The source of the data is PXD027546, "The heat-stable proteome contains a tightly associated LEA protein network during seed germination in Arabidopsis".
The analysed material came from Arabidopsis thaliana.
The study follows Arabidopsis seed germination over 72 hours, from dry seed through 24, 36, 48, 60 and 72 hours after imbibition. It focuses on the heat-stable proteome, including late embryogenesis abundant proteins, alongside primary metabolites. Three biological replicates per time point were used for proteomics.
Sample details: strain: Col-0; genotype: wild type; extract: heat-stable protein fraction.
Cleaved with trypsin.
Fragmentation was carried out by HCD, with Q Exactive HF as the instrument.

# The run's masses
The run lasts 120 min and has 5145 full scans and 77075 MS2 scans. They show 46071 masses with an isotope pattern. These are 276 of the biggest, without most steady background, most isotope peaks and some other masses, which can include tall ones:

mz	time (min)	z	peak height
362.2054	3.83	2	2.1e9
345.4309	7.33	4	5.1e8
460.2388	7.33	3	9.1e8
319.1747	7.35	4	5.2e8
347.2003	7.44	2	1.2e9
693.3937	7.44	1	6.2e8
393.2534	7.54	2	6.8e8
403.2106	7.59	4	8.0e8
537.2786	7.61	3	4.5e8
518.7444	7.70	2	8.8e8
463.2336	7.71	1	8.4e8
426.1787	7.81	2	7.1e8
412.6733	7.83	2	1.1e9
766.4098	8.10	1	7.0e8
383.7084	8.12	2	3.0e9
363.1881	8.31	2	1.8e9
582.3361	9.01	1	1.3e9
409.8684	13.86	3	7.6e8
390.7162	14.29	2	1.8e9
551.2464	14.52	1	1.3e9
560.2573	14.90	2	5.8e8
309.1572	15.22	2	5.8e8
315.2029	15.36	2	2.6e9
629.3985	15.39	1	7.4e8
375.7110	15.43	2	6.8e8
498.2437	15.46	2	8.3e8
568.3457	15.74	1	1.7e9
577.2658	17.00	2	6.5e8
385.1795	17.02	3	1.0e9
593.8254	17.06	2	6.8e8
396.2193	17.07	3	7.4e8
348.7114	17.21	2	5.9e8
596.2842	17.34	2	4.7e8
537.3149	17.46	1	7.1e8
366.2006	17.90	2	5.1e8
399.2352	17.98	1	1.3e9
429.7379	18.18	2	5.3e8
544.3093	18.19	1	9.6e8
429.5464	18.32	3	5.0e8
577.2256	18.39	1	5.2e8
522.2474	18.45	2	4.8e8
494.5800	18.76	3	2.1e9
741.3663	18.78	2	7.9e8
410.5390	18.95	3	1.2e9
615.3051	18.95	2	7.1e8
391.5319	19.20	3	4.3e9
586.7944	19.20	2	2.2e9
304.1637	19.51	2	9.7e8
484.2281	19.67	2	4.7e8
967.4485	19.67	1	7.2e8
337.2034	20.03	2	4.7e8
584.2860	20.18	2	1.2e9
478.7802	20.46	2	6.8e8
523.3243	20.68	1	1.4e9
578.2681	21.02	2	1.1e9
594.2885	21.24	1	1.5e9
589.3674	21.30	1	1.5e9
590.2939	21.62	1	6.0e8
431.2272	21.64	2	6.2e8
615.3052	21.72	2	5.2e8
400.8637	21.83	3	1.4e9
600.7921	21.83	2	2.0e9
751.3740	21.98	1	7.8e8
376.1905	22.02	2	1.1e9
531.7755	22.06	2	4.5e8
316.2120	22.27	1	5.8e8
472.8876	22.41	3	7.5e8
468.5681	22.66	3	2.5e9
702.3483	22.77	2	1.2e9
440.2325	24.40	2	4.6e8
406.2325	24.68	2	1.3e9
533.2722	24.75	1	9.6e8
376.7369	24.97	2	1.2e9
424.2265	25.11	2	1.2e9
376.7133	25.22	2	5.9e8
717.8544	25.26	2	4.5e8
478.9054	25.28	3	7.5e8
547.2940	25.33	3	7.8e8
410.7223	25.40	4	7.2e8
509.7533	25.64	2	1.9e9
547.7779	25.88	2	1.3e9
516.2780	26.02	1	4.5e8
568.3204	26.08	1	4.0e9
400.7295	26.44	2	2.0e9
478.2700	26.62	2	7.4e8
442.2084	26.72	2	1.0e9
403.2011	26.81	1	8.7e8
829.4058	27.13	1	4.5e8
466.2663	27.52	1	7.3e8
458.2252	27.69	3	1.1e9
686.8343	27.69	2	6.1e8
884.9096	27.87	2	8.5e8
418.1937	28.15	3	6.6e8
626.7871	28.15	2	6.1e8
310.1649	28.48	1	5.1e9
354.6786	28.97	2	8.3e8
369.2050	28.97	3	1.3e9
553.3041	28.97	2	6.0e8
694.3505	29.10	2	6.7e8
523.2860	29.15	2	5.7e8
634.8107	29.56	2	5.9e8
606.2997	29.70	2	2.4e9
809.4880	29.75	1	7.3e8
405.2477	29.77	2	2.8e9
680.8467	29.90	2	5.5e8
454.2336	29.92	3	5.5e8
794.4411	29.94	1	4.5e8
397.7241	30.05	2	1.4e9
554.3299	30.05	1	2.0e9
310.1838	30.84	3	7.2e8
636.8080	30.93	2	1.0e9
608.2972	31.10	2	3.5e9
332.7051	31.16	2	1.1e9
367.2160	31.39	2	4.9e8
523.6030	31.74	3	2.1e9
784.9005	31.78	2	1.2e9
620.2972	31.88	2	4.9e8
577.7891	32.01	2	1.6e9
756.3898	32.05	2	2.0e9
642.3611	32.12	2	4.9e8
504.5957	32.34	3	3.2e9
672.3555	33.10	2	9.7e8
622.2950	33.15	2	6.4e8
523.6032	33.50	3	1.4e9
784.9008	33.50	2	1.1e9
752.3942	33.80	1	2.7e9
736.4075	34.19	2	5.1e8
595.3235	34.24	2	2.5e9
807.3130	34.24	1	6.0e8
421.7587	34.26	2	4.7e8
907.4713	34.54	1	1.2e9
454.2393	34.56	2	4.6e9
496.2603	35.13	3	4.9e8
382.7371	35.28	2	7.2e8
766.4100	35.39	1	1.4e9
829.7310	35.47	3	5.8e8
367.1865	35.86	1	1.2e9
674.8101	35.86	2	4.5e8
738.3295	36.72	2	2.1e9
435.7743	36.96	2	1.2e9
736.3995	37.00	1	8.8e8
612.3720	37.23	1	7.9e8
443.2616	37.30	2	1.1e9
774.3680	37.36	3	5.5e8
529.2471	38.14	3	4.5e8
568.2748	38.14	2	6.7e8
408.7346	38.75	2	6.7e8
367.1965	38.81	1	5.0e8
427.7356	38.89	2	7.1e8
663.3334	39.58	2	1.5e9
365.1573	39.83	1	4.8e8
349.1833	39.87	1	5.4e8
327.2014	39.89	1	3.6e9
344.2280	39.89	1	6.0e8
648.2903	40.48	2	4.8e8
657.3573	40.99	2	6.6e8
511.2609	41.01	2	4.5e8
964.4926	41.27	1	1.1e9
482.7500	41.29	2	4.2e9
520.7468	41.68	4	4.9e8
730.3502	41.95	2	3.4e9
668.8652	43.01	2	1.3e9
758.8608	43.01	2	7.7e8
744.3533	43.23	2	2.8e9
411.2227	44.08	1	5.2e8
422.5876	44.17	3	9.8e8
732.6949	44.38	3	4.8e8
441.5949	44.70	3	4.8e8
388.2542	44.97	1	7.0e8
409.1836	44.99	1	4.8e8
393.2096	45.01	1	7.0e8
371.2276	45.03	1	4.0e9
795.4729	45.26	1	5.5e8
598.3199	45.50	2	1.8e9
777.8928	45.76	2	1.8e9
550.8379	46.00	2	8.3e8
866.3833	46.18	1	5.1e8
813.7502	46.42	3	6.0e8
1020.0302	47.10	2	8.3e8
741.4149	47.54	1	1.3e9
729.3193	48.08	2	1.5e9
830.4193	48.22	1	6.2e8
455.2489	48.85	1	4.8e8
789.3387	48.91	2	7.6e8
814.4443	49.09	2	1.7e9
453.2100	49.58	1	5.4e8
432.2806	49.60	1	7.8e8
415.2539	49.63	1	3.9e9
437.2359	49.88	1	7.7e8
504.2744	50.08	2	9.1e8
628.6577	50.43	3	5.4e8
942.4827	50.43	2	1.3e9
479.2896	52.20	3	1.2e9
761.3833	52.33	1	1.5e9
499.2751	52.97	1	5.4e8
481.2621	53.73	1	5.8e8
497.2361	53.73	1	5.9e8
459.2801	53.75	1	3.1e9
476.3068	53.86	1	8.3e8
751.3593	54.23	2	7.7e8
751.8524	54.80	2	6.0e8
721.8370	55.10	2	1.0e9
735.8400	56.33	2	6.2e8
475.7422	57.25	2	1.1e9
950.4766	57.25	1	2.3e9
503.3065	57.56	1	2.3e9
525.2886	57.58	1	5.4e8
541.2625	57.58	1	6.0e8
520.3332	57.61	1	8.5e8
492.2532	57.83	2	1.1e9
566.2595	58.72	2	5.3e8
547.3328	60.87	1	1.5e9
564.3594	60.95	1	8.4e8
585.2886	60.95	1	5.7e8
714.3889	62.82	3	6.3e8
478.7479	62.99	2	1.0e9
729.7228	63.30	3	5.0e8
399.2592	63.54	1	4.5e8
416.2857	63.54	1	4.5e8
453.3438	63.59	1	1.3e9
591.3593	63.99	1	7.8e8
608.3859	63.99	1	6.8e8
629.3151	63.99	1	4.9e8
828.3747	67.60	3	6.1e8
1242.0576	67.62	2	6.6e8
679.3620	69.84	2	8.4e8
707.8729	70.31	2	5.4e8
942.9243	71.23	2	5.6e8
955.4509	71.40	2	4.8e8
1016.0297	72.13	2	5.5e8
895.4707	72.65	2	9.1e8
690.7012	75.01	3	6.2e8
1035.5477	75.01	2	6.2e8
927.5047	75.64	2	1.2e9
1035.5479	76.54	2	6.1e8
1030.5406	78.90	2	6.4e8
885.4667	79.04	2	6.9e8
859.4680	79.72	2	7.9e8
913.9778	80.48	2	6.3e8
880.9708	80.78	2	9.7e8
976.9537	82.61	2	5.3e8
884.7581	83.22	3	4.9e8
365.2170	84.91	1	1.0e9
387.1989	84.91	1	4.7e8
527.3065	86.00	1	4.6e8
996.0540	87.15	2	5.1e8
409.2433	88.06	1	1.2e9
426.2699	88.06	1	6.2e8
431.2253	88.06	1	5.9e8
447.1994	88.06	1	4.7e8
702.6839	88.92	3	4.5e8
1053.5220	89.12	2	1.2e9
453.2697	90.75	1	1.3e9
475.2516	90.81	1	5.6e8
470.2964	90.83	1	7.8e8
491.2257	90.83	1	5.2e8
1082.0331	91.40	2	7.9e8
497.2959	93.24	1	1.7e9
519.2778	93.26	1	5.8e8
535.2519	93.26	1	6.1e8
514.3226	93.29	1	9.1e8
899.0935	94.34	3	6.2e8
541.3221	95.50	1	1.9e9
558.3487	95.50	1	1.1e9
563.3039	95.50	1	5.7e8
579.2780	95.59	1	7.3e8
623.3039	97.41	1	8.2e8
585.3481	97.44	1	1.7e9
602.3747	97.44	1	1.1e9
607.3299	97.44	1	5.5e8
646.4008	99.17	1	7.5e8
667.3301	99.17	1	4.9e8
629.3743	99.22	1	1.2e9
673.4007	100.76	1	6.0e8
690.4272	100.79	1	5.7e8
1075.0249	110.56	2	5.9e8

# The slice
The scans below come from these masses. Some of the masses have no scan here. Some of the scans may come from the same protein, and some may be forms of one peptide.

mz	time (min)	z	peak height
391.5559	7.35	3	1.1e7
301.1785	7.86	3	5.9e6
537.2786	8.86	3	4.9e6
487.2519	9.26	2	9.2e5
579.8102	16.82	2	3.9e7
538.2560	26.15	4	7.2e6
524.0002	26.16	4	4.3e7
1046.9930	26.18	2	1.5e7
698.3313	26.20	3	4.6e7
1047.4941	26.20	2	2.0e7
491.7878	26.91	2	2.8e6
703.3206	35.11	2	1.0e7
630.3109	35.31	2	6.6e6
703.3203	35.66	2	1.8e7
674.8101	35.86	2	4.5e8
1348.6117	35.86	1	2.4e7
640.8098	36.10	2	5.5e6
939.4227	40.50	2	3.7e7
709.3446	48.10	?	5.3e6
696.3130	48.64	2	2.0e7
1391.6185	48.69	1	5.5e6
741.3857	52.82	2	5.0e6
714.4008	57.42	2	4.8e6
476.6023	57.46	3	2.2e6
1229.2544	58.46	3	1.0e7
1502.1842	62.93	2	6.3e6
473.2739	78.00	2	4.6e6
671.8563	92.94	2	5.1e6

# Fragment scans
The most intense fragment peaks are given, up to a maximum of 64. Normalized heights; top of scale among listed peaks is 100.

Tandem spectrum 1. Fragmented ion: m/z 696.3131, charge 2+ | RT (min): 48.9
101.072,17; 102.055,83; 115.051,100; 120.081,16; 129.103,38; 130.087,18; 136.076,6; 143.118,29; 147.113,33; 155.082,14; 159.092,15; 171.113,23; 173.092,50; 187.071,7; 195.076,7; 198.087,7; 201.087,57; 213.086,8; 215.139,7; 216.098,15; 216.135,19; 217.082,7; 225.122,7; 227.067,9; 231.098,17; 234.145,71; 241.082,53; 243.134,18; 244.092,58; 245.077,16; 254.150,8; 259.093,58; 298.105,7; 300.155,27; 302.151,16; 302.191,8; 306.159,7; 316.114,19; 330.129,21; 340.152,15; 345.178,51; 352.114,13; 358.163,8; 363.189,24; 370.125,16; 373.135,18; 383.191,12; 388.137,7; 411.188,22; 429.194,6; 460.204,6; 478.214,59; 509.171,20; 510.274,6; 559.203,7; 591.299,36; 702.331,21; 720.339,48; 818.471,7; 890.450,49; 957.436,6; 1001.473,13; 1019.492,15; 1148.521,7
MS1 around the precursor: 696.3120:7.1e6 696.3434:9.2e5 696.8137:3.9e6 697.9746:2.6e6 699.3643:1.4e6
Putative peptide: (carb)-AEEEGIEIDESK - 90%
Source protein: Em-like protein GEA1 (EM1, Q07187)
Ion assignments: 102.055: imm. E, 115.051: b1+, 129.103: y1-H2O+, 130.087: y1-NH3+, 143.118: internal GI-CO, 147.113: y1+, 171.113: internal GI, 187.071: internal EG, 215.139: internal IE-CO, 216.098: a2+, 216.135: y2-H2O+, 217.082: internal ES, 225.122: internal IE-H2O, 227.067: internal DE-H2O, 231.098: internal EE-CO, 234.145: y2+, 241.082: internal EE-H2O, 243.134: internal IE, 244.092: b2+, 245.077: internal DE, 259.093: internal EE, 298.105: internal EEG-H2O, 300.155: internal EGI, 316.114: internal EEG, 340.152: internal EID-H2O, 345.178: y3-H2O+, 358.163: internal EID, 363.189: y3+, 370.125: internal EEE-H2O, 373.135: b3+, 388.137: internal EEE, 460.204: y4-H2O+, 478.214: y4+, 559.203: b5+, 591.299: y5+, 702.331: y6-H2O+, 720.339: y6+, 890.450: y8+, 1001.473: y9-H2O+, 1019.492: y9+, 1148.521: y10+

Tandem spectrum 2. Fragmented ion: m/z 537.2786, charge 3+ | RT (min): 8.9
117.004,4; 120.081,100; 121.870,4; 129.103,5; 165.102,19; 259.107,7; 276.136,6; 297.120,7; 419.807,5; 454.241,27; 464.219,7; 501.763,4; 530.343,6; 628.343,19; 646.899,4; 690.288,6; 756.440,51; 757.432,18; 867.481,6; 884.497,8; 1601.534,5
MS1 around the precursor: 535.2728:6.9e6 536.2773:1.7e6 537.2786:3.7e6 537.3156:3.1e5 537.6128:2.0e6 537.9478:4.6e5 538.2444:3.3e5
Putative peptide: none found

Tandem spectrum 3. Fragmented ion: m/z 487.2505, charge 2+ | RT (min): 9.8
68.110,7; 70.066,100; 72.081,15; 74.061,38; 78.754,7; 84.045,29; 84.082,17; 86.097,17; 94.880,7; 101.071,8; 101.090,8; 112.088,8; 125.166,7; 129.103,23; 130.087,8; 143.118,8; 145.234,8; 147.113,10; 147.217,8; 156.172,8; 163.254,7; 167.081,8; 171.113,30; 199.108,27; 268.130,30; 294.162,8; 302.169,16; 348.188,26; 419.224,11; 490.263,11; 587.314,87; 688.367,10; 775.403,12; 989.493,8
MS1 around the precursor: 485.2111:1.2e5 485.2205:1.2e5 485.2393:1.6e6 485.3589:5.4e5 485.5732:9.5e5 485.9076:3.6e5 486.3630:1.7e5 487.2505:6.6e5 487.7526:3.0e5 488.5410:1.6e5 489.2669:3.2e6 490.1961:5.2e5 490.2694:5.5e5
Putative peptide: TPSTPAAGGSK - 99%
Source protein: Nucleolin 1 (NUCL1, Q9FVQ1)
Ion assignments: 70.066: imm. P, 74.061: a1+, 84.082: imm. K-NH3, 129.103: y1-H2O+, 130.087: y1-NH3+, 147.113: y1+, 171.113: a2+, 199.108: b2+, 268.130: b3-H2O+, 294.162: y7++, 348.188: y4+, 419.224: y5+, 490.263: y6+, 587.314: y7+, 688.367: y8+, 775.403: y9+

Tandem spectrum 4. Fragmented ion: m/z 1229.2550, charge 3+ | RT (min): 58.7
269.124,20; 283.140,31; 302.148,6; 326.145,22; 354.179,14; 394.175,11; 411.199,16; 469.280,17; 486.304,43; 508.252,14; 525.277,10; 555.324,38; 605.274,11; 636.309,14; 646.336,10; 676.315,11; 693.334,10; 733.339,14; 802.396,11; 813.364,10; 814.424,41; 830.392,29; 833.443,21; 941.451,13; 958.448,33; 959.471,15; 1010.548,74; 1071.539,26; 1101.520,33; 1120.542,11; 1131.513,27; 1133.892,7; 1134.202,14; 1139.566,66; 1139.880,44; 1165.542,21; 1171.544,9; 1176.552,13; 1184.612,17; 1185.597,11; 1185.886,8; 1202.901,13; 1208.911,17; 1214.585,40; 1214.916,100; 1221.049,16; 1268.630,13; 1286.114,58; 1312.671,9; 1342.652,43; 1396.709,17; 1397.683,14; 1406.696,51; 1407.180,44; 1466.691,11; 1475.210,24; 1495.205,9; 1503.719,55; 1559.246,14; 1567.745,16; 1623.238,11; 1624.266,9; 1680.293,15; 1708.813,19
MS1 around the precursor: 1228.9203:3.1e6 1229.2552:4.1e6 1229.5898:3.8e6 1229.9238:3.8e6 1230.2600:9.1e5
Putative peptide: EKALELNGSDMGGGFYLVVDEPRPRGDSSGGGGFGR at M+2 - 30%; or EKALELN(deam)GSDMGGGFYLVVDEPRPRGDSSGGGGFGR at M+1 - 20%
The extra dalton could be deamidation or an isotope peak.
Source protein: Nucleolin 1 (NUCL1, Q9FVQ1), if the peptide is right
Ion assignments (best match): 676.315: y8-H2O+, 941.451: b18++, 1171.544: b11-NH3+, 1559.246: b30-NH3++, 1567.745: b30++

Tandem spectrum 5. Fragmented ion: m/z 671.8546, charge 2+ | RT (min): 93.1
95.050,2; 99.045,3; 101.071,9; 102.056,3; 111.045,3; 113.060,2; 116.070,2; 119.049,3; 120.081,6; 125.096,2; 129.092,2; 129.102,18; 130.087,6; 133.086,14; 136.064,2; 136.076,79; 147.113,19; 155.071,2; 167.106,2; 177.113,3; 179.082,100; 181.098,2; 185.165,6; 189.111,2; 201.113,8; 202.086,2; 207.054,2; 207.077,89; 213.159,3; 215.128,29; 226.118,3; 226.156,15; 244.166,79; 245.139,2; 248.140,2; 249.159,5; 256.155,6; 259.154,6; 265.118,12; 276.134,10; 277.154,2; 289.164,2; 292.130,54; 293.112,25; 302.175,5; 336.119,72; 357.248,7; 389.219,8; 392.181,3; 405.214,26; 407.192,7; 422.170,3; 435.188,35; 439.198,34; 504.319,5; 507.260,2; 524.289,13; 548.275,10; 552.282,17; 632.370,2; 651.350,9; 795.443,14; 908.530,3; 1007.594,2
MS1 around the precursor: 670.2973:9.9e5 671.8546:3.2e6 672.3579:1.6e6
Putative peptide: (carb)-YEVIYQFIPK - 90%
Source protein: hypothetical protein (AT9943_LOCUS1287, A0A7G2DQT2)
Ion assignments: 101.071: imm. Q, 102.056: imm. E, 120.081: imm. F, 129.102: y1-H2O+, 130.087: y1-NH3+, 136.076: imm. Y, 147.113: y1+, 179.082: a1+, 185.165: internal VI-CO, 207.077: b1+, 213.159: internal VI, 226.156: y2-H2O+, 244.166: y2+, 248.140: internal QF-CO, 249.159: internal IY-CO, 276.134: internal QF, 277.154: internal IY, 292.130: internal YQ, 336.119: b2+, 357.248: y3+, 389.219: internal QFI, 405.214: internal IYQ, 407.192: a3+, 435.188: b3+, 439.198: internal YQF, 504.319: y4+, 548.275: b4+, 552.282: internal IYQF, 795.443: y6+, 908.530: y7+, 1007.594: y8+

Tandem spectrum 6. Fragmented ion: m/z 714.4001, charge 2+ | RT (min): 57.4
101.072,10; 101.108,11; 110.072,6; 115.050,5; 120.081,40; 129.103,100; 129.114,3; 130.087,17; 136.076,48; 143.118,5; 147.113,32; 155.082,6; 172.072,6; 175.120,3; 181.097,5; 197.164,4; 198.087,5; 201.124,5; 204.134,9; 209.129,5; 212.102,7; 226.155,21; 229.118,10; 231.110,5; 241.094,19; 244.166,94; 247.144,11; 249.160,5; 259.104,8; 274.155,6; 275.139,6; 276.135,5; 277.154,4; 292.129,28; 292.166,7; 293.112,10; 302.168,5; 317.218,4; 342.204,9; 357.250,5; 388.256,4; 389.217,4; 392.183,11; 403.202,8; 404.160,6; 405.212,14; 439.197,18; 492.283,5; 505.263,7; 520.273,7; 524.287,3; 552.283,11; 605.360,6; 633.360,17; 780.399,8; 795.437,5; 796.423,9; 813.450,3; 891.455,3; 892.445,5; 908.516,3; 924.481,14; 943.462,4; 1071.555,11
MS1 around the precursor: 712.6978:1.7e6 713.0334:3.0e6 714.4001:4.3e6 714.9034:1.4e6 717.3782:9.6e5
Compared with scan 5, the neutral mass is about 85.09 Da heavier. Recurring here: that scan's y1+, y2+, y3+, y6+ and y7+. Moved by the same mass: that scan's b1+ to 292.166 (b2+ here), b3+ to 520.273 (b4+ here), b4+ to 633.360 (b5+ here).
Putative peptide: KYEVIYQFIPK - 99%
Source protein: hypothetical protein (AT9943_LOCUS1287, A0A7G2DQT2)
Ion assignments: 101.072: imm. Q, 101.108: a1+, 120.081: imm. F, 129.103: y1-H2O+, 130.087: y1-NH3+, 136.076: imm. Y, 147.113: y1+, 201.124: internal EV-CO, 226.155: y2-H2O+, 229.118: internal EV, 244.166: y2+, 249.160: internal IY-CO, 274.155: b2-H2O+, 275.139: b2-NH3+, 276.135: internal QF, 277.154: internal IY, 292.129: internal YQ, 292.166: b2+, 293.112: internal YE, 342.204: internal EVI, 357.250: y3+, 389.217: internal QFI, 392.183: internal YEV, 403.202: b3-H2O+, 405.212: internal IYQ, 439.197: internal YQF, 492.283: a4+, 505.263: internal YEVI, 520.273: b4+, 552.283: internal IYQF, 633.360: b5+, 795.437: y6+, 796.423: b6+, 908.516: y7+, 924.481: b7+, 1071.555: b8+

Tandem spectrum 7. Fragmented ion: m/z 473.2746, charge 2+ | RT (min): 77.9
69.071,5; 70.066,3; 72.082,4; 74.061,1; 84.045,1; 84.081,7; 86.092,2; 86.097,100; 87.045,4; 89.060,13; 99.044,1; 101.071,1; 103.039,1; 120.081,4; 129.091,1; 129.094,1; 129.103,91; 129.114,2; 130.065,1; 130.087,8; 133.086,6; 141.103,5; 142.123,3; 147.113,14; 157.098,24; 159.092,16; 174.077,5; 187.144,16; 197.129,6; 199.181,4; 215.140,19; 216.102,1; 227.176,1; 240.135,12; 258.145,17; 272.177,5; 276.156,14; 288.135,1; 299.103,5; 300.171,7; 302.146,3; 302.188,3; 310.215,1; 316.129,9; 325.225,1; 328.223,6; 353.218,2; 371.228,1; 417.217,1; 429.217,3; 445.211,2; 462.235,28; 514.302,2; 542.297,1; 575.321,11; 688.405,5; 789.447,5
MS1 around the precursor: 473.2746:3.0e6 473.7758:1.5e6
Putative peptide: (carb)-ITLIWEK - 90%
Source protein: hypothetical protein (AT9943_LOCUS1287, A0A7G2DQT2)
Ion assignments: 74.061: imm. T, 84.045: imm. E-H2O, 84.081: imm. K-NH3, 86.097: imm. L/I, 129.103: a1+, 130.087: y1-NH3+, 147.113: y1+, 157.098: b1+, 159.092: imm. W, 187.144: internal TL-CO, 197.129: internal TL-H2O, 199.181: internal LI-CO, 215.140: internal TL, 227.176: internal LI, 240.135: b2-H2O+, 258.145: b2+, 272.177: internal IW-CO, 276.156: y2+, 288.135: internal WE-CO, 300.171: internal IW, 310.215: internal TLI-H2O, 316.129: internal WE, 328.223: internal TLI, 353.218: b3-H2O+, 371.228: b3+, 429.217: internal IWE, 445.211: y3-NH3+, 462.235: y3+, 514.302: internal TLIW, 542.297: internal LIWE, 575.321: y4+, 688.405: y5+, 789.447: y6+

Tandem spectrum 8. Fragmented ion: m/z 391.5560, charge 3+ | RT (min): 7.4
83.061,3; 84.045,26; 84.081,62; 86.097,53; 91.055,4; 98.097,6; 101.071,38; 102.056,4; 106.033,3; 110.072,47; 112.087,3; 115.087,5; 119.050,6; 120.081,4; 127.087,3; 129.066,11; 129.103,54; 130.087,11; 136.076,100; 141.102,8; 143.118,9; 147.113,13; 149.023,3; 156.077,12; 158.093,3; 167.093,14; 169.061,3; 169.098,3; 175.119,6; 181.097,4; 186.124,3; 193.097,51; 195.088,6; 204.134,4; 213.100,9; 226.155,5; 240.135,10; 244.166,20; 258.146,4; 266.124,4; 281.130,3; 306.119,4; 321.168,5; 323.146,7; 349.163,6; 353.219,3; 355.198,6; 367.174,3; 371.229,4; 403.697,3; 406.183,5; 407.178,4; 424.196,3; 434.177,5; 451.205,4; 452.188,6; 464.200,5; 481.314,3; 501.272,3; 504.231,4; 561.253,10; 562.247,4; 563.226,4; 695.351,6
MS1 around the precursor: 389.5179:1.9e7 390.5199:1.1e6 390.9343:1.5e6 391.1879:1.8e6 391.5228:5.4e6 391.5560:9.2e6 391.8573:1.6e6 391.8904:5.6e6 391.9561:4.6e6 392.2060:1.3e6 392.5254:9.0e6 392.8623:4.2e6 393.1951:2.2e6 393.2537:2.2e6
Putative peptide: IKEKLPGGH(cam)H - 40%; or IKEKLPGGHH(cam) - 15%
The site of the modification is ambiguous.
Source protein: Dehydrin Xero 1 (XERO1, P25863) (or a close relative), if the peptide is right
Ion assignments (best match): 84.045: imm. E-H2O, 84.081: imm. K-NH3, 86.097: imm. L/I, 102.056: imm. E, 110.072: imm. H, 156.077: y1+, 281.130: y5++, 353.219: b3-H2O+, 371.229: b3+, 407.178: y3+, 464.200: y4+, 481.314: b4-H2O+, 561.253: y5+

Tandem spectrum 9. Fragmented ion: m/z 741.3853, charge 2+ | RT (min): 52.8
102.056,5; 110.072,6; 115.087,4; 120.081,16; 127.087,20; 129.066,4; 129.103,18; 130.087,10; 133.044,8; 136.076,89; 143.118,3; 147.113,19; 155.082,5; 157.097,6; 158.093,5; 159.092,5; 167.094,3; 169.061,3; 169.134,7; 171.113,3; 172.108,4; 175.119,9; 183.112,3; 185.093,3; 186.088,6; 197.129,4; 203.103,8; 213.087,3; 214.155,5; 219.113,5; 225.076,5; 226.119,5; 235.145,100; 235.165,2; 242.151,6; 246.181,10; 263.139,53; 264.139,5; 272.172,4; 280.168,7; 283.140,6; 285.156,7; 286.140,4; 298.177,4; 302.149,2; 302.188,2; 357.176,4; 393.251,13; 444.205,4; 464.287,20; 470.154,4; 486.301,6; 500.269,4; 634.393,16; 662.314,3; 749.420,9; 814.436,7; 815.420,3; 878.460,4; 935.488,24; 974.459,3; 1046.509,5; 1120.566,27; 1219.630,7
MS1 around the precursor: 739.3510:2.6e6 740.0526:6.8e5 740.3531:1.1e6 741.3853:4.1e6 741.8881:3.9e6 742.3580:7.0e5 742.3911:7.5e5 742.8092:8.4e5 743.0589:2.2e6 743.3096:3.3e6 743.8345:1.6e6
Putative peptide: VYVGQGEDGIAFVK - 99%
Source protein: Thiohydroximate-O-sulfate sulfur/sulfate-lyase (nitrile-forming) NSP2 (NSP2, O49326)
Ion assignments: 102.056: imm. E, 120.081: imm. F, 129.103: y1-H2O+, 130.087: y1-NH3+, 136.076: imm. Y, 143.118: internal GI-CO, 147.113: y1+, 157.097: internal VG, 158.093: internal GQ-CO, 171.113: internal GI, 186.088: internal GQ, 219.113: internal AF, 235.145: a2+, 242.151: internal GIA, 246.181: y2+, 263.139: b2+, 285.156: internal VGQ, 286.140: internal DGI, 357.176: internal DGIA, 393.251: y3+, 464.287: y4+, 634.393: y6+, 749.420: y7+, 878.460: y8+, 935.488: y9+, 1046.509: y10-NH3+, 1120.566: y11+, 1219.630: y12+

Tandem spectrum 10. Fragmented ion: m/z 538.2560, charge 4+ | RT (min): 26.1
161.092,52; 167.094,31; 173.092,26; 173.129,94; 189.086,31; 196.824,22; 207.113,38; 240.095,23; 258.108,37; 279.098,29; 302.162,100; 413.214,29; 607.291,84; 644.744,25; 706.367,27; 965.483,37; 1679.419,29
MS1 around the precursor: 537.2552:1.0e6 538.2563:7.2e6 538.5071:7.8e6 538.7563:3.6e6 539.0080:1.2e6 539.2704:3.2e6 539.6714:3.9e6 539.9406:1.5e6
Putative peptide: TSSLGSTTTAYDTGTVH(cam)HEK - 35%
Source protein: Dehydrin Xero 1 (XERO1, P25863), if the peptide is right
Ion assignments: 161.092: a2+, 173.092: internal TA, 189.086: b2+, 207.113: y3++, 258.108: b3-H2O+, 279.098: internal YD, 413.214: y3+, 607.291: y4+, 706.367: y5+, 965.483: y8+

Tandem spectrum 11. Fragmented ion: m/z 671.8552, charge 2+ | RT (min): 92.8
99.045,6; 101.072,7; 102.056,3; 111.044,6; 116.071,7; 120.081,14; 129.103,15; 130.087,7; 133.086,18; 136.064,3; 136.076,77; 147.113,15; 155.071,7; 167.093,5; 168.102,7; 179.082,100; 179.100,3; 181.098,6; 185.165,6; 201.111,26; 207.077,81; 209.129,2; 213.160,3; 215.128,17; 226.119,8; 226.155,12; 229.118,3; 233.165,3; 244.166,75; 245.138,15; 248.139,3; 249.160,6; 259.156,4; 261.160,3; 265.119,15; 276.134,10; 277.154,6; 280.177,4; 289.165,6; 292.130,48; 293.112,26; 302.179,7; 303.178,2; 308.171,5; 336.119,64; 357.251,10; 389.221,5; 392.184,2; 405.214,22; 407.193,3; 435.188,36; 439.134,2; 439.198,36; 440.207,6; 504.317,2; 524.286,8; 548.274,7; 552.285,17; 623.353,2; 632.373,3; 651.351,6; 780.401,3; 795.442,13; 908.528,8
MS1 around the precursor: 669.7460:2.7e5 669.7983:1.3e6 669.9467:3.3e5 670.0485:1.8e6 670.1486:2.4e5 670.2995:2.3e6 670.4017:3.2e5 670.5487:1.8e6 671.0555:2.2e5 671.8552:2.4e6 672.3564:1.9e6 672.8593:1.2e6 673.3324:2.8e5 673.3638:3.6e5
The same precursor as scan 5 and at about the same time. Shared peaks include that scan's b3+, b4+, y1+, y2+, y3+, y4+, y6+ and y7+.
Putative peptide: (carb)-YEVIYQFIPK - 90%
Source protein: hypothetical protein (AT9943_LOCUS1287, A0A7G2DQT2)
Ion assignments: 101.072: imm. Q, 102.056: imm. E, 120.081: imm. F, 129.103: y1-H2O+, 130.087: y1-NH3+, 136.076: imm. Y, 147.113: y1+, 179.082: a1+, 185.165: internal VI-CO, 207.077: b1+, 213.160: internal VI, 226.155: y2-H2O+, 229.118: internal EV, 233.165: internal FI-CO, 244.166: y2+, 248.139: internal QF-CO, 249.160: internal IY-CO, 261.160: internal FI, 276.134: internal QF, 277.154: internal IY, 292.130: internal YQ, 336.119: b2+, 357.251: y3+, 389.221: internal QFI, 405.214: internal IYQ, 407.193: a3+, 435.188: b3+, 439.198: internal YQF, 504.317: y4+, 548.274: b4+, 552.285: internal IYQF, 632.373: y5+, 795.442: y6+, 908.528: y7+

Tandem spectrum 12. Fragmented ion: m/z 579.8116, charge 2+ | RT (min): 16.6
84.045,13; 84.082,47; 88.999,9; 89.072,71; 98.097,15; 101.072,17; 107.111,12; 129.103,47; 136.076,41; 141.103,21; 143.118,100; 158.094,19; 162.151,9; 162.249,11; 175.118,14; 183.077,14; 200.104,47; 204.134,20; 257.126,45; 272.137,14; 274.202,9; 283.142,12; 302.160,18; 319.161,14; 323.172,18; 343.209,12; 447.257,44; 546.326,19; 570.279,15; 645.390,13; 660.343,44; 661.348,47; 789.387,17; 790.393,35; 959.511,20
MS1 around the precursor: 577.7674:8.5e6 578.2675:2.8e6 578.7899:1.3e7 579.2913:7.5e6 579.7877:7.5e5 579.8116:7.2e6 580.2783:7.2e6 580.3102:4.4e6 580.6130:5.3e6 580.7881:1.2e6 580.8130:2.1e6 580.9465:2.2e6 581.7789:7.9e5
Putative peptide: not identified

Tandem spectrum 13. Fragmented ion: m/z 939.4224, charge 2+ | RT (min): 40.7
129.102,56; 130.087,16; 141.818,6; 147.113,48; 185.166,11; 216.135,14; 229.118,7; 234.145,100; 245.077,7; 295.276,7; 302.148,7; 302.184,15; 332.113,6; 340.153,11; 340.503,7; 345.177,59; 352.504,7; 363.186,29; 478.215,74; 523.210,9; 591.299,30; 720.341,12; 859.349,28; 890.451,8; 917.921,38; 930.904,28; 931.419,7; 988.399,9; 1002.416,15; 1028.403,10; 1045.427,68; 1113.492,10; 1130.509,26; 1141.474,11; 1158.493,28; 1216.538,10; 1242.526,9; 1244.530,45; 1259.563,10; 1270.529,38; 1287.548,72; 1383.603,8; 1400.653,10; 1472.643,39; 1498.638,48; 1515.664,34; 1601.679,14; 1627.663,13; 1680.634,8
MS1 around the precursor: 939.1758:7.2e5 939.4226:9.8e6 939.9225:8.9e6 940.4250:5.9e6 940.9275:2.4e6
Against scan 1, the neutral mass is about 486.22 Da heavier. Recurring here: scan 1's y1+, y2+, y3+, y4+, y5+, y6+ and y8+. Shifted by that mass: that scan's b3+ to 859.349 (b8+ here), b5+ to 1045.427 (b10+ here).
Putative peptide: (carb)-SGGERAEEEGIEIDESK - 75%
Source protein: Em-like protein GEA1 (EM1, Q07187), if the peptide is right
Ion assignments: 129.102: y1-H2O+, 130.087: y1-NH3+, 147.113: y1+, 216.135: y2-H2O+, 229.118: internal ID, 234.145: y2+, 245.077: internal DE, 345.177: y3-H2O+, 363.186: y3+, 478.215: y4+, 523.210: b10++, 591.299: y5+, 720.341: y6+, 859.349: b8+, 890.451: y8+, 930.904: precursor-NH3++, 988.399: b9+, 1028.403: b10-NH3+, 1045.427: b10+, 1130.509: y10-H2O+, 1141.474: b11-NH3+, 1158.493: b11+, 1259.563: y11-H2O+, 1270.529: b12-NH3+, 1287.548: b12+, 1383.603: b13-NH3+, 1400.653: b13+, 1498.638: b14-NH3+, 1515.664: b14+, 1627.663: b15-NH3+

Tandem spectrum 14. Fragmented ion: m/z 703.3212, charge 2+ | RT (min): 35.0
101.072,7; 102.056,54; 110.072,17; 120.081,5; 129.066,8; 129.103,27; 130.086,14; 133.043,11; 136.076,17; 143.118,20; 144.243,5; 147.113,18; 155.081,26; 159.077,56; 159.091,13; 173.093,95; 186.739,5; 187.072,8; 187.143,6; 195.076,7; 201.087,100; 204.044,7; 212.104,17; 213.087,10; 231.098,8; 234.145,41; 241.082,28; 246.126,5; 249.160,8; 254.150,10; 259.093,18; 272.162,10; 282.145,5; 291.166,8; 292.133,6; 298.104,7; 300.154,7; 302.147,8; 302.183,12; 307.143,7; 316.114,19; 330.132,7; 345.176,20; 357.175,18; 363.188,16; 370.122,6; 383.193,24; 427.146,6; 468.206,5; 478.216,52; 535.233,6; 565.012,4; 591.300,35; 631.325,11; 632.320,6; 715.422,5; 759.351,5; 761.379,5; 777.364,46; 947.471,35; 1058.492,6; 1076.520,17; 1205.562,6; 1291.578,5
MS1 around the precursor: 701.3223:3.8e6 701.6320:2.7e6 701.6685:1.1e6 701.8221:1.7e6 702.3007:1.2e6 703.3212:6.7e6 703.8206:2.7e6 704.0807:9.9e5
Against scan 1, this peptide measures about 14.02 Da heavier. The peaks in common include that scan's y1+, y2+, y3+, y4+ and y5+.
Putative peptide: AEEEGIE(cam)IDESK - 90%
Source protein: Em-like protein GEA1 (EM1, Q07187)
Ion assignments: 102.056: imm. E, 129.103: y1-H2O+, 130.086: y1-NH3+, 147.113: y1+, 159.077: internal EG-CO, 173.093: a2+, 187.072: internal EG, 201.087: b2+, 231.098: internal EE-CO, 234.145: y2+, 241.082: internal EE-H2O, 259.093: internal EE, 272.162: internal IE(cam)-CO, 282.145: internal IE(cam)-H2O, 298.104: internal EEG-H2O, 300.154: internal IE(cam), 316.114: internal EEG, 330.132: b3+, 345.176: y3-H2O+, 357.175: internal GIE(cam), 363.188: y3+, 478.216: y4+, 591.300: y5+, 759.351: y6-H2O+, 777.364: y6+, 947.471: y8+, 1058.492: y9-H2O+, 1076.520: y9+, 1205.562: y10+

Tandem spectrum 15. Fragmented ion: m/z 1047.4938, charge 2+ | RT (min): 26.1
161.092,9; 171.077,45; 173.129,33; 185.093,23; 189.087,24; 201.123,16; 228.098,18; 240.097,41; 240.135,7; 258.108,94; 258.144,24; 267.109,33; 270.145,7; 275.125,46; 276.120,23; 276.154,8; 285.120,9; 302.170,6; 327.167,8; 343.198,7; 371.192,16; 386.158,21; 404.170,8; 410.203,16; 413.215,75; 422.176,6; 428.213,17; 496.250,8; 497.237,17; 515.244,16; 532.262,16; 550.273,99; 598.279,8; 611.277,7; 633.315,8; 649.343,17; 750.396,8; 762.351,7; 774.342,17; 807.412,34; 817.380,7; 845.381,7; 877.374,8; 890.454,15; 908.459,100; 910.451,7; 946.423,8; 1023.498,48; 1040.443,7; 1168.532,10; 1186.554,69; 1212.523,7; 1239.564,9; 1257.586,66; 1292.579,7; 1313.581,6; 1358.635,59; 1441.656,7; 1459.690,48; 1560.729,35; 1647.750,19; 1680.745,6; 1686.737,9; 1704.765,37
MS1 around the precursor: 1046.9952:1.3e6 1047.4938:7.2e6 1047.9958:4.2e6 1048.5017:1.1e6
Putative peptide: TSSLGSTTTAYDTGTVHHEK at M+1 - 99%
Source protein: Dehydrin Xero 1 (XERO1, P25863)
Ion assignments: 161.092: a2+, 171.077: b2-H2O+, 173.129: internal SL-CO, 189.087: b2+, 201.123: internal SL, 258.108: b3-H2O+, 258.144: y2-H2O+, 267.109: internal HE, 275.125: internal HH, 276.120: b3+, 276.154: y2+, 371.192: b4-H2O+, 386.158: internal HHE-H2O, 404.170: internal HHE, 413.215: y3+, 428.213: b5-H2O+, 515.244: b6-H2O+, 532.262: y4-H2O+, 550.273: y4+, 649.343: y5+, 750.396: y6+, 807.412: y7+, 890.454: y8-H2O+, 908.459: y8+, 1023.498: y9+, 1168.532: y10-H2O+, 1186.554: y10+, 1239.564: y11-H2O+, 1257.586: y11+, 1358.635: y12+, 1441.656: y13-H2O+, 1459.690: y13+, 1560.729: y14+, 1647.750: y15+, 1704.765: y16+

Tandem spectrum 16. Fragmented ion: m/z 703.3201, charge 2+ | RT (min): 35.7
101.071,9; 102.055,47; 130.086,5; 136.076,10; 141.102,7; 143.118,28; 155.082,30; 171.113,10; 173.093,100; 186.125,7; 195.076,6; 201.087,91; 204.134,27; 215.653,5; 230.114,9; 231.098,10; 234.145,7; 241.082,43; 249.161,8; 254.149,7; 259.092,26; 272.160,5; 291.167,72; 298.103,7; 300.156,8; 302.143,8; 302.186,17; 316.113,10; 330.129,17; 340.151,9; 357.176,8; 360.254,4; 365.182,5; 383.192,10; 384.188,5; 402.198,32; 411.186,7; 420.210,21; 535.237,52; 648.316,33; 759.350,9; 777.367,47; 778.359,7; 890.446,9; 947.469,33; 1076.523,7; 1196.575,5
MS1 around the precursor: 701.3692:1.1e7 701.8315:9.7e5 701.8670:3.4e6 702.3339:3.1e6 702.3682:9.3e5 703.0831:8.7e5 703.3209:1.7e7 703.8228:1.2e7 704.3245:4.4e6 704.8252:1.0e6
The same precursor as scan 14. A modification may sit on another residue here, which would move the fragments between the two sites. Recurring here: that scan's b2+, b3+, y6+, y8+ and y9+.
Putative peptide: AEEEGIEIDESK(cam) - 60%; or AEEEGIEIDE(cam)SK - 15%
The site of the modification is ambiguous.
Source protein: Em-like protein GEA1 (EM1, Q07187), if the peptide is right
Ion assignments (best match): 102.055: imm. E, 143.118: internal GI-CO, 171.113: internal GI, 173.093: a2+, 186.125: y1-H2O+, 201.087: b2+, 204.134: y1+, 231.098: internal EE-CO, 241.082: internal EE-H2O, 259.092: internal EE, 291.167: y2+, 298.103: internal EEG-H2O, 300.156: internal EGI, 316.113: internal EEG, 330.129: b3+, 402.198: y3-H2O+, 420.210: y3+, 535.237: y4+, 648.316: y5+, 759.350: y6-H2O+, 777.367: y6+, 890.446: y7+, 947.469: y8+, 1076.523: y9+

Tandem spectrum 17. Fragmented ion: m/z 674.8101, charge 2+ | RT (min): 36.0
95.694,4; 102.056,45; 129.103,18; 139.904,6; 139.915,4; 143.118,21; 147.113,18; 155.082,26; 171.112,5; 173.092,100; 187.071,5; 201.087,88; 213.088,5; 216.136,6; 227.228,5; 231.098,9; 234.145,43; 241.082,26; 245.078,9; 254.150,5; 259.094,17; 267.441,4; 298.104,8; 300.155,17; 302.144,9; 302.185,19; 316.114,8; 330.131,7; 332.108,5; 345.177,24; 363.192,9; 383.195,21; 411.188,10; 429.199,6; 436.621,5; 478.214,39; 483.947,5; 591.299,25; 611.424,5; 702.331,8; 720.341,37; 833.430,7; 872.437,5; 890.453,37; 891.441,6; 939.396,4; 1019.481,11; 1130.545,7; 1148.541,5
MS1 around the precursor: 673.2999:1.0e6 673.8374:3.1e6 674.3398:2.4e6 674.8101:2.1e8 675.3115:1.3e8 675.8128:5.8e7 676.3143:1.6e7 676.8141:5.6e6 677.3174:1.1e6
Relative to scan 1, the neutral mass is about 43.01 Da lighter. The peaks in common include scan 1's y2+, y3+, y4+, y5+, y6+, y8+, y9+ and y10+. Moved by the same mass: that scan's b2+ to 201.087, b3+ to 330.131.
Putative peptide: AEEEGIEIDESK - 99%
Source protein: Em-like protein GEA1 (EM1, Q07187)
Ion assignments: 102.056: imm. E, 129.103: y1-H2O+, 143.118: internal GI-CO, 147.113: y1+, 171.112: internal GI, 173.092: a2+, 187.071: internal EG, 201.087: b2+, 216.136: y2-H2O+, 231.098: internal EE-CO, 234.145: y2+, 241.082: internal EE-H2O, 245.078: internal DE, 259.094: internal EE, 298.104: internal EEG-H2O, 300.155: internal EGI, 316.114: internal EEG, 330.131: b3+, 332.108: internal DES, 345.177: y3-H2O+, 363.192: y3+, 429.199: internal EEGI, 478.214: y4+, 591.299: y5+, 702.331: y6-H2O+, 720.341: y6+, 833.430: y7+, 872.437: y8-H2O+, 890.453: y8+, 1019.481: y9+, 1148.541: y10+

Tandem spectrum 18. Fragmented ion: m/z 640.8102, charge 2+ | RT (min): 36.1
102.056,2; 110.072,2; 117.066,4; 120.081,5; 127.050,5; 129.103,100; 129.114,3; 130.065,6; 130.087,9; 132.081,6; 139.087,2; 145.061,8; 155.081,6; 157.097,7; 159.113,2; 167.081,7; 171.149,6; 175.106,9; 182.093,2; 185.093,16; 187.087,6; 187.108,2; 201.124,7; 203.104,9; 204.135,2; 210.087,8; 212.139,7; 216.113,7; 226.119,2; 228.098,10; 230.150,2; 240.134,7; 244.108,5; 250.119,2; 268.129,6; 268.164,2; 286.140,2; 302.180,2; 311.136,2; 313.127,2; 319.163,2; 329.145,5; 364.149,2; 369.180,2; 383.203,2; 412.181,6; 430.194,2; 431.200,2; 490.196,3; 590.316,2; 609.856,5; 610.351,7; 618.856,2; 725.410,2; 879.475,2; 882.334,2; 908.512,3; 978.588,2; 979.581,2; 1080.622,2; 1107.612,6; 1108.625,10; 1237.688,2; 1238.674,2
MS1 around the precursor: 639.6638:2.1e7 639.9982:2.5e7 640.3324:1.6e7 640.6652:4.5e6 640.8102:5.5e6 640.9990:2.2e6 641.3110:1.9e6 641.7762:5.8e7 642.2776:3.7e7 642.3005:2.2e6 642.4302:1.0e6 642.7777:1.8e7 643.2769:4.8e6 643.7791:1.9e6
Putative peptide: GWSASTTGTIDGK - 90%
Source protein: Thiohydroximate-O-sulfate sulfur/sulfate-lyase (nitrile-forming) NSP2 (NSP2, O49326)
Ion assignments: 129.103: y1-H2O+, 130.087: y1-NH3+, 187.108: y2-NH3+, 204.135: y2+, 216.113: a2+, 244.108: b2+, 313.127: b3-H2O+, 319.163: y3+, 590.316: y6+

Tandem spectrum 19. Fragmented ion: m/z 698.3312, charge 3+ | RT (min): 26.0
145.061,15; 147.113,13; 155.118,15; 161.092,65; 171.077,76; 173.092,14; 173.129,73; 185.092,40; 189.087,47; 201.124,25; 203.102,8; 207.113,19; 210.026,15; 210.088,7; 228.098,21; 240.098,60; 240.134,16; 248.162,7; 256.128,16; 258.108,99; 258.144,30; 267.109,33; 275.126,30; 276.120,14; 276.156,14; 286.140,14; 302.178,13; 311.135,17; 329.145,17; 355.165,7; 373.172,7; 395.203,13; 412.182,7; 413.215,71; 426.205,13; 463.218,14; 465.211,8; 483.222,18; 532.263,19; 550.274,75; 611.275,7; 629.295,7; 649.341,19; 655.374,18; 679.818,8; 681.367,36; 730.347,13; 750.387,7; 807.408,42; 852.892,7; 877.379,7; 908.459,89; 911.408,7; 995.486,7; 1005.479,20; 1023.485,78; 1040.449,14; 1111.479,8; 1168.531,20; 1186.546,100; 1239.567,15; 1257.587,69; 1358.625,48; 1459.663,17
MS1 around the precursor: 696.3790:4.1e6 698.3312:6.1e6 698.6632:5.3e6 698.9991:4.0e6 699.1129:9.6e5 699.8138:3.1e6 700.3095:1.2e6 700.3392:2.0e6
Putative peptide: TSSLGSTTTAYDTGTVHHEK - 99%
Source protein: Dehydrin Xero 1 (XERO1, P25863)
Ion assignments: 145.061: internal GS, 147.113: y1+, 161.092: a2+, 171.077: b2-H2O+, 173.092: internal TA, 173.129: internal SL-CO, 185.092: internal TT-H2O, 189.087: b2+, 201.124: internal SL, 203.102: internal TT, 207.113: y3++, 258.108: b3-H2O+, 258.144: y2-H2O+, 267.109: internal HE, 275.126: internal HH, 276.120: b3+, 276.156: y2+, 395.203: y3-H2O+, 413.215: y3+, 532.263: y4-H2O+, 550.274: y4+, 629.295: y11++, 649.341: y5+, 679.818: y12++, 730.347: y13++, 750.387: y6+, 807.408: y7+, 852.892: y16++, 908.459: y8+, 1005.479: y9-H2O+, 1023.485: y9+, 1168.531: y10-H2O+, 1186.546: y10+, 1239.567: y11-H2O+, 1257.587: y11+, 1358.625: y12+, 1459.663: y13+

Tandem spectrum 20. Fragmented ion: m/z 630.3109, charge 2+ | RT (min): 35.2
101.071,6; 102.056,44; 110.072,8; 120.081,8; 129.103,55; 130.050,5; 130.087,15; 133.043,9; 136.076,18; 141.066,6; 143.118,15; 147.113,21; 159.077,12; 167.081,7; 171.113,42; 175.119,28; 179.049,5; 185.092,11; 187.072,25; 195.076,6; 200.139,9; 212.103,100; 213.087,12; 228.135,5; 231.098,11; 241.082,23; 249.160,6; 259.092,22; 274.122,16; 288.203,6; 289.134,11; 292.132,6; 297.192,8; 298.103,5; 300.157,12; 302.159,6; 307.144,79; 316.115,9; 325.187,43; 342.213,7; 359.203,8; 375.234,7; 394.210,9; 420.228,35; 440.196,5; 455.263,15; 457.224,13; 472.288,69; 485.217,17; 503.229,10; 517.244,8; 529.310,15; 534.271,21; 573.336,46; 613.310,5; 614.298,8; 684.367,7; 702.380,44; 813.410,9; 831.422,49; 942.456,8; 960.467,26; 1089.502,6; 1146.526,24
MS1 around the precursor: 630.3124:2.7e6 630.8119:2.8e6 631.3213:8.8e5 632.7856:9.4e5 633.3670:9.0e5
Putative peptide: LGEEEETPSIR - 99%
Source protein: Thiohydroximate-O-sulfate sulfur/sulfate-lyase (nitrile-forming) NSP2 (NSP2, O49326)
Ion assignments: 102.056: imm. E, 143.118: a2+, 171.113: b2+, 175.119: y1+, 288.203: y2+, 298.103: internal GEE-H2O, 300.157: b3+, 316.115: internal GEE, 375.234: y3+, 455.263: y4-NH3+, 472.288: y4+, 573.336: y5+, 684.367: y6-H2O+, 702.380: y6+, 813.410: y7-H2O+, 831.422: y7+, 942.456: y8-H2O+, 960.467: y8+, 1089.502: y9+, 1146.526: y10+

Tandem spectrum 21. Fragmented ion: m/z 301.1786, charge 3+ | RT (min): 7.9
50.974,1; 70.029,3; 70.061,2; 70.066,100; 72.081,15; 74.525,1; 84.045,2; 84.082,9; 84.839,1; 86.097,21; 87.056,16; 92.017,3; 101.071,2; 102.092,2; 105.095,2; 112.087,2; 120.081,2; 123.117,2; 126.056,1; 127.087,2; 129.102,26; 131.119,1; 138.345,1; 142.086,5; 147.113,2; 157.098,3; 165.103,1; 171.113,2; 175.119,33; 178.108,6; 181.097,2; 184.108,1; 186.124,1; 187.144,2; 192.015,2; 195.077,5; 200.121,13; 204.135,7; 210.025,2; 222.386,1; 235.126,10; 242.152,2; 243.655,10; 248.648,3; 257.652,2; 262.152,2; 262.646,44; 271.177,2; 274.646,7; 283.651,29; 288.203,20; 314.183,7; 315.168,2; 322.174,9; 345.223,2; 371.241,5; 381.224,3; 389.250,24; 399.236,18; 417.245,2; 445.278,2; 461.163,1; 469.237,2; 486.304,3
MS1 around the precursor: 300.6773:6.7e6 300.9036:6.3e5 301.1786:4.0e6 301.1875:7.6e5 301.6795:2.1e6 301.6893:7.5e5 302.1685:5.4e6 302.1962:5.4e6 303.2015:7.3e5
Putative peptide: not identified

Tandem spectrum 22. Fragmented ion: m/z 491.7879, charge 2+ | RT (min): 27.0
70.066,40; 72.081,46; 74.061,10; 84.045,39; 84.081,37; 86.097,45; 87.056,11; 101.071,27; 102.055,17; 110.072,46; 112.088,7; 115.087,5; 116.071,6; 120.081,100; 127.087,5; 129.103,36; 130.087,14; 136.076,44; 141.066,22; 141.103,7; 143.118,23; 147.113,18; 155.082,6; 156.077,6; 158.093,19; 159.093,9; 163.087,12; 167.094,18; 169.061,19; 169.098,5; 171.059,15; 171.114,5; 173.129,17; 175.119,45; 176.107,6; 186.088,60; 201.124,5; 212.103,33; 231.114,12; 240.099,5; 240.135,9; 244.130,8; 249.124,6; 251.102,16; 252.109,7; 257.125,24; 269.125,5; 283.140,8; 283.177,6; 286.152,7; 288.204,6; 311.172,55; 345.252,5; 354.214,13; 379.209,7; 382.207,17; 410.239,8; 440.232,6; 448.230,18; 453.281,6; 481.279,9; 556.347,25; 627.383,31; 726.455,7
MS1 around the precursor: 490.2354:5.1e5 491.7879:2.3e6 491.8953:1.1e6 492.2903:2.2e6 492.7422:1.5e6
Putative peptide: ANAVAPNVVK - 99%
Source protein: Tropinone reductase homolog At2g29300 (At2g29300, Q42182) (or a close relative)
Ion assignments: 70.066: imm. P, 72.081: imm. V, 84.081: imm. K-NH3, 87.056: imm. N, 129.103: y1-H2O+, 130.087: y1-NH3+, 147.113: y1+, 158.093: a2+, 169.061: b2-NH3+, 186.088: b2+, 240.099: b3-NH3+, 257.125: b3+, 283.140: internal APN, 311.172: internal PNV, 345.252: y3+, 382.207: internal VAPN, 410.239: internal PNVV, 556.347: y5+, 627.383: y6+, 726.455: y7+

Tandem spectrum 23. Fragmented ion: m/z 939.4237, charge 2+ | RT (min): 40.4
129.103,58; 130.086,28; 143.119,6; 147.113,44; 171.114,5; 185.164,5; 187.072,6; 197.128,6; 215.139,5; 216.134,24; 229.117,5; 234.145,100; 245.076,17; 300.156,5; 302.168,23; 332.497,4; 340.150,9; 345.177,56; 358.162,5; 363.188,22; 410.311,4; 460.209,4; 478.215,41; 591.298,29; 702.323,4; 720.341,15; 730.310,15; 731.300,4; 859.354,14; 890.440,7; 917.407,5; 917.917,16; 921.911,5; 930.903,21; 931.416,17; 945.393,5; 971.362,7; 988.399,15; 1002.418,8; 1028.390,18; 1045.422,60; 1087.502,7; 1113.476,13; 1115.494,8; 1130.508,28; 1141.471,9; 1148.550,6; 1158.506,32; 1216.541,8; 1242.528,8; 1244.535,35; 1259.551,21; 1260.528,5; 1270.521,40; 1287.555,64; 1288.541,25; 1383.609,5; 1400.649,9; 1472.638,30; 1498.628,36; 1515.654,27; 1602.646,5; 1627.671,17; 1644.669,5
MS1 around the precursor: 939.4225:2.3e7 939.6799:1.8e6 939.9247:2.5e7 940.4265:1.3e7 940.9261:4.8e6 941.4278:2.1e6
Against scan 1, the neutral mass is about 486.22 Da heavier. The peaks in common include that scan's y1+, y2+, y3+, y4+, y5+, y6+ and y8+. Shifted by that mass: that scan's b2+ to 730.310 (b7+ here), b3+ to 859.354 (b8+ here), b5+ to 1045.422 (b10+ here).
Putative peptide: (carb)-SGGERAEEEGIEIDESK - 80%
Source protein: Em-like protein GEA1 (EM1, Q07187), if the peptide is right
Ion assignments: 129.103: y1-H2O+, 130.086: y1-NH3+, 143.119: internal GI-CO, 147.113: y1+, 171.114: internal GI, 187.072: internal GE, 216.134: y2-H2O+, 229.117: internal ID, 234.145: y2+, 245.076: internal DE, 300.156: internal EGI, 340.150: internal EID-H2O, 345.177: y3-H2O+, 358.162: internal EID, 363.188: y3+, 460.209: y4-H2O+, 478.215: y4+, 591.298: y5+, 702.323: y6-H2O+, 720.341: y6+, 730.310: b7+, 859.354: b8+, 890.440: y8+, 930.903: precursor-NH3++, 971.362: b9-NH3+, 988.399: b9+, 1028.390: b10-NH3+, 1045.422: b10+, 1130.508: y10-H2O+, 1141.471: b11-NH3+, 1158.506: b11+, 1259.551: y11-H2O+, 1270.521: b12-NH3+, 1287.555: b12+, 1383.609: b13-NH3+, 1400.649: b13+, 1498.628: b14-NH3+, 1515.654: b14+, 1627.671: b15-NH3+

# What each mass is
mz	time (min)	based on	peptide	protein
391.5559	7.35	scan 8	IKEKLPGGH(cam)H (only a guess)	XERO1 (or a close relative), if the peptide is right
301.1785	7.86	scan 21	unknown	-
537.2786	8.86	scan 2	unknown	-
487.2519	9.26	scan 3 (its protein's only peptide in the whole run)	TPSTPAAGGSK	NUCL1 (rests on one peptide)
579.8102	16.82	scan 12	unknown	-
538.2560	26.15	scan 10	TSSLGSTTTAYDTGTVH(cam)HEK (only a guess)	XERO1, if the peptide is right
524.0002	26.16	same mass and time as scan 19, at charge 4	TSSLGSTTTAYDTGTVHHEK	XERO1
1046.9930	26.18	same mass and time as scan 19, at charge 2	TSSLGSTTTAYDTGTVHHEK	XERO1
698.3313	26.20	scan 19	TSSLGSTTTAYDTGTVHHEK	XERO1
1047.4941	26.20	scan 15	TSSLGSTTTAYDTGTVHHEK at M+1	XERO1
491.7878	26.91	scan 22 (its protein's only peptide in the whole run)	ANAVAPNVVK	At2g29300 (or a close relative) (rests on one peptide)
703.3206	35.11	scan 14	AEEEGIE(cam)IDESK	EM1
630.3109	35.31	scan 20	LGEEEETPSIR	NSP2
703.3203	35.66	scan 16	AEEEGIEIDESK(cam) (uncertain)	EM1, if the peptide is right
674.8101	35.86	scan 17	AEEEGIEIDESK	EM1
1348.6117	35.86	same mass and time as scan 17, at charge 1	AEEEGIEIDESK	EM1
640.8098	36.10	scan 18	GWSASTTGTIDGK	NSP2
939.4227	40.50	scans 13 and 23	(carb)-SGGERAEEEGIEIDESK (uncertain)	EM1, if the peptide is right
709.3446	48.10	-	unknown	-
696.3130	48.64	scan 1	(carb)-AEEEGIEIDESK	EM1
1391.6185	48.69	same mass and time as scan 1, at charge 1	(carb)-AEEEGIEIDESK	EM1
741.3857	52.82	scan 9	VYVGQGEDGIAFVK	NSP2
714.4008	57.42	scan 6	KYEVIYQFIPK	hypothetical protein (A0A7G2DQT2)
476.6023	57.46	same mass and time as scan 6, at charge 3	KYEVIYQFIPK	hypothetical protein (A0A7G2DQT2)
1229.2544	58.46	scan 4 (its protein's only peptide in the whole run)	EKALELNGSDMGGGFYLVVDEPRPRGDSSGGGGFGR at M+2 (only a guess)	NUCL1, if the peptide is right (rests on one peptide)
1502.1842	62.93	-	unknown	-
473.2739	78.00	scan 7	(carb)-ITLIWEK	hypothetical protein (A0A7G2DQT2)
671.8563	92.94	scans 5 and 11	(carb)-YEVIYQFIPK	hypothetical protein (A0A7G2DQT2)

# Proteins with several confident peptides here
- Scans 5, 6, 7 and 11: 3 peptides of hypothetical protein (AT9943_LOCUS1287, A0A7G2DQT2). These scans cover residues 120-130 and 139-145 of its 178 residues.
- Scans 9, 18 and 20: 3 peptides of Thiohydroximate-O-sulfate sulfur/sulfate-lyase (nitrile-forming) NSP2 (NSP2, O49326). These scans cover residues 27-40 and 421-444 of its 471 residues.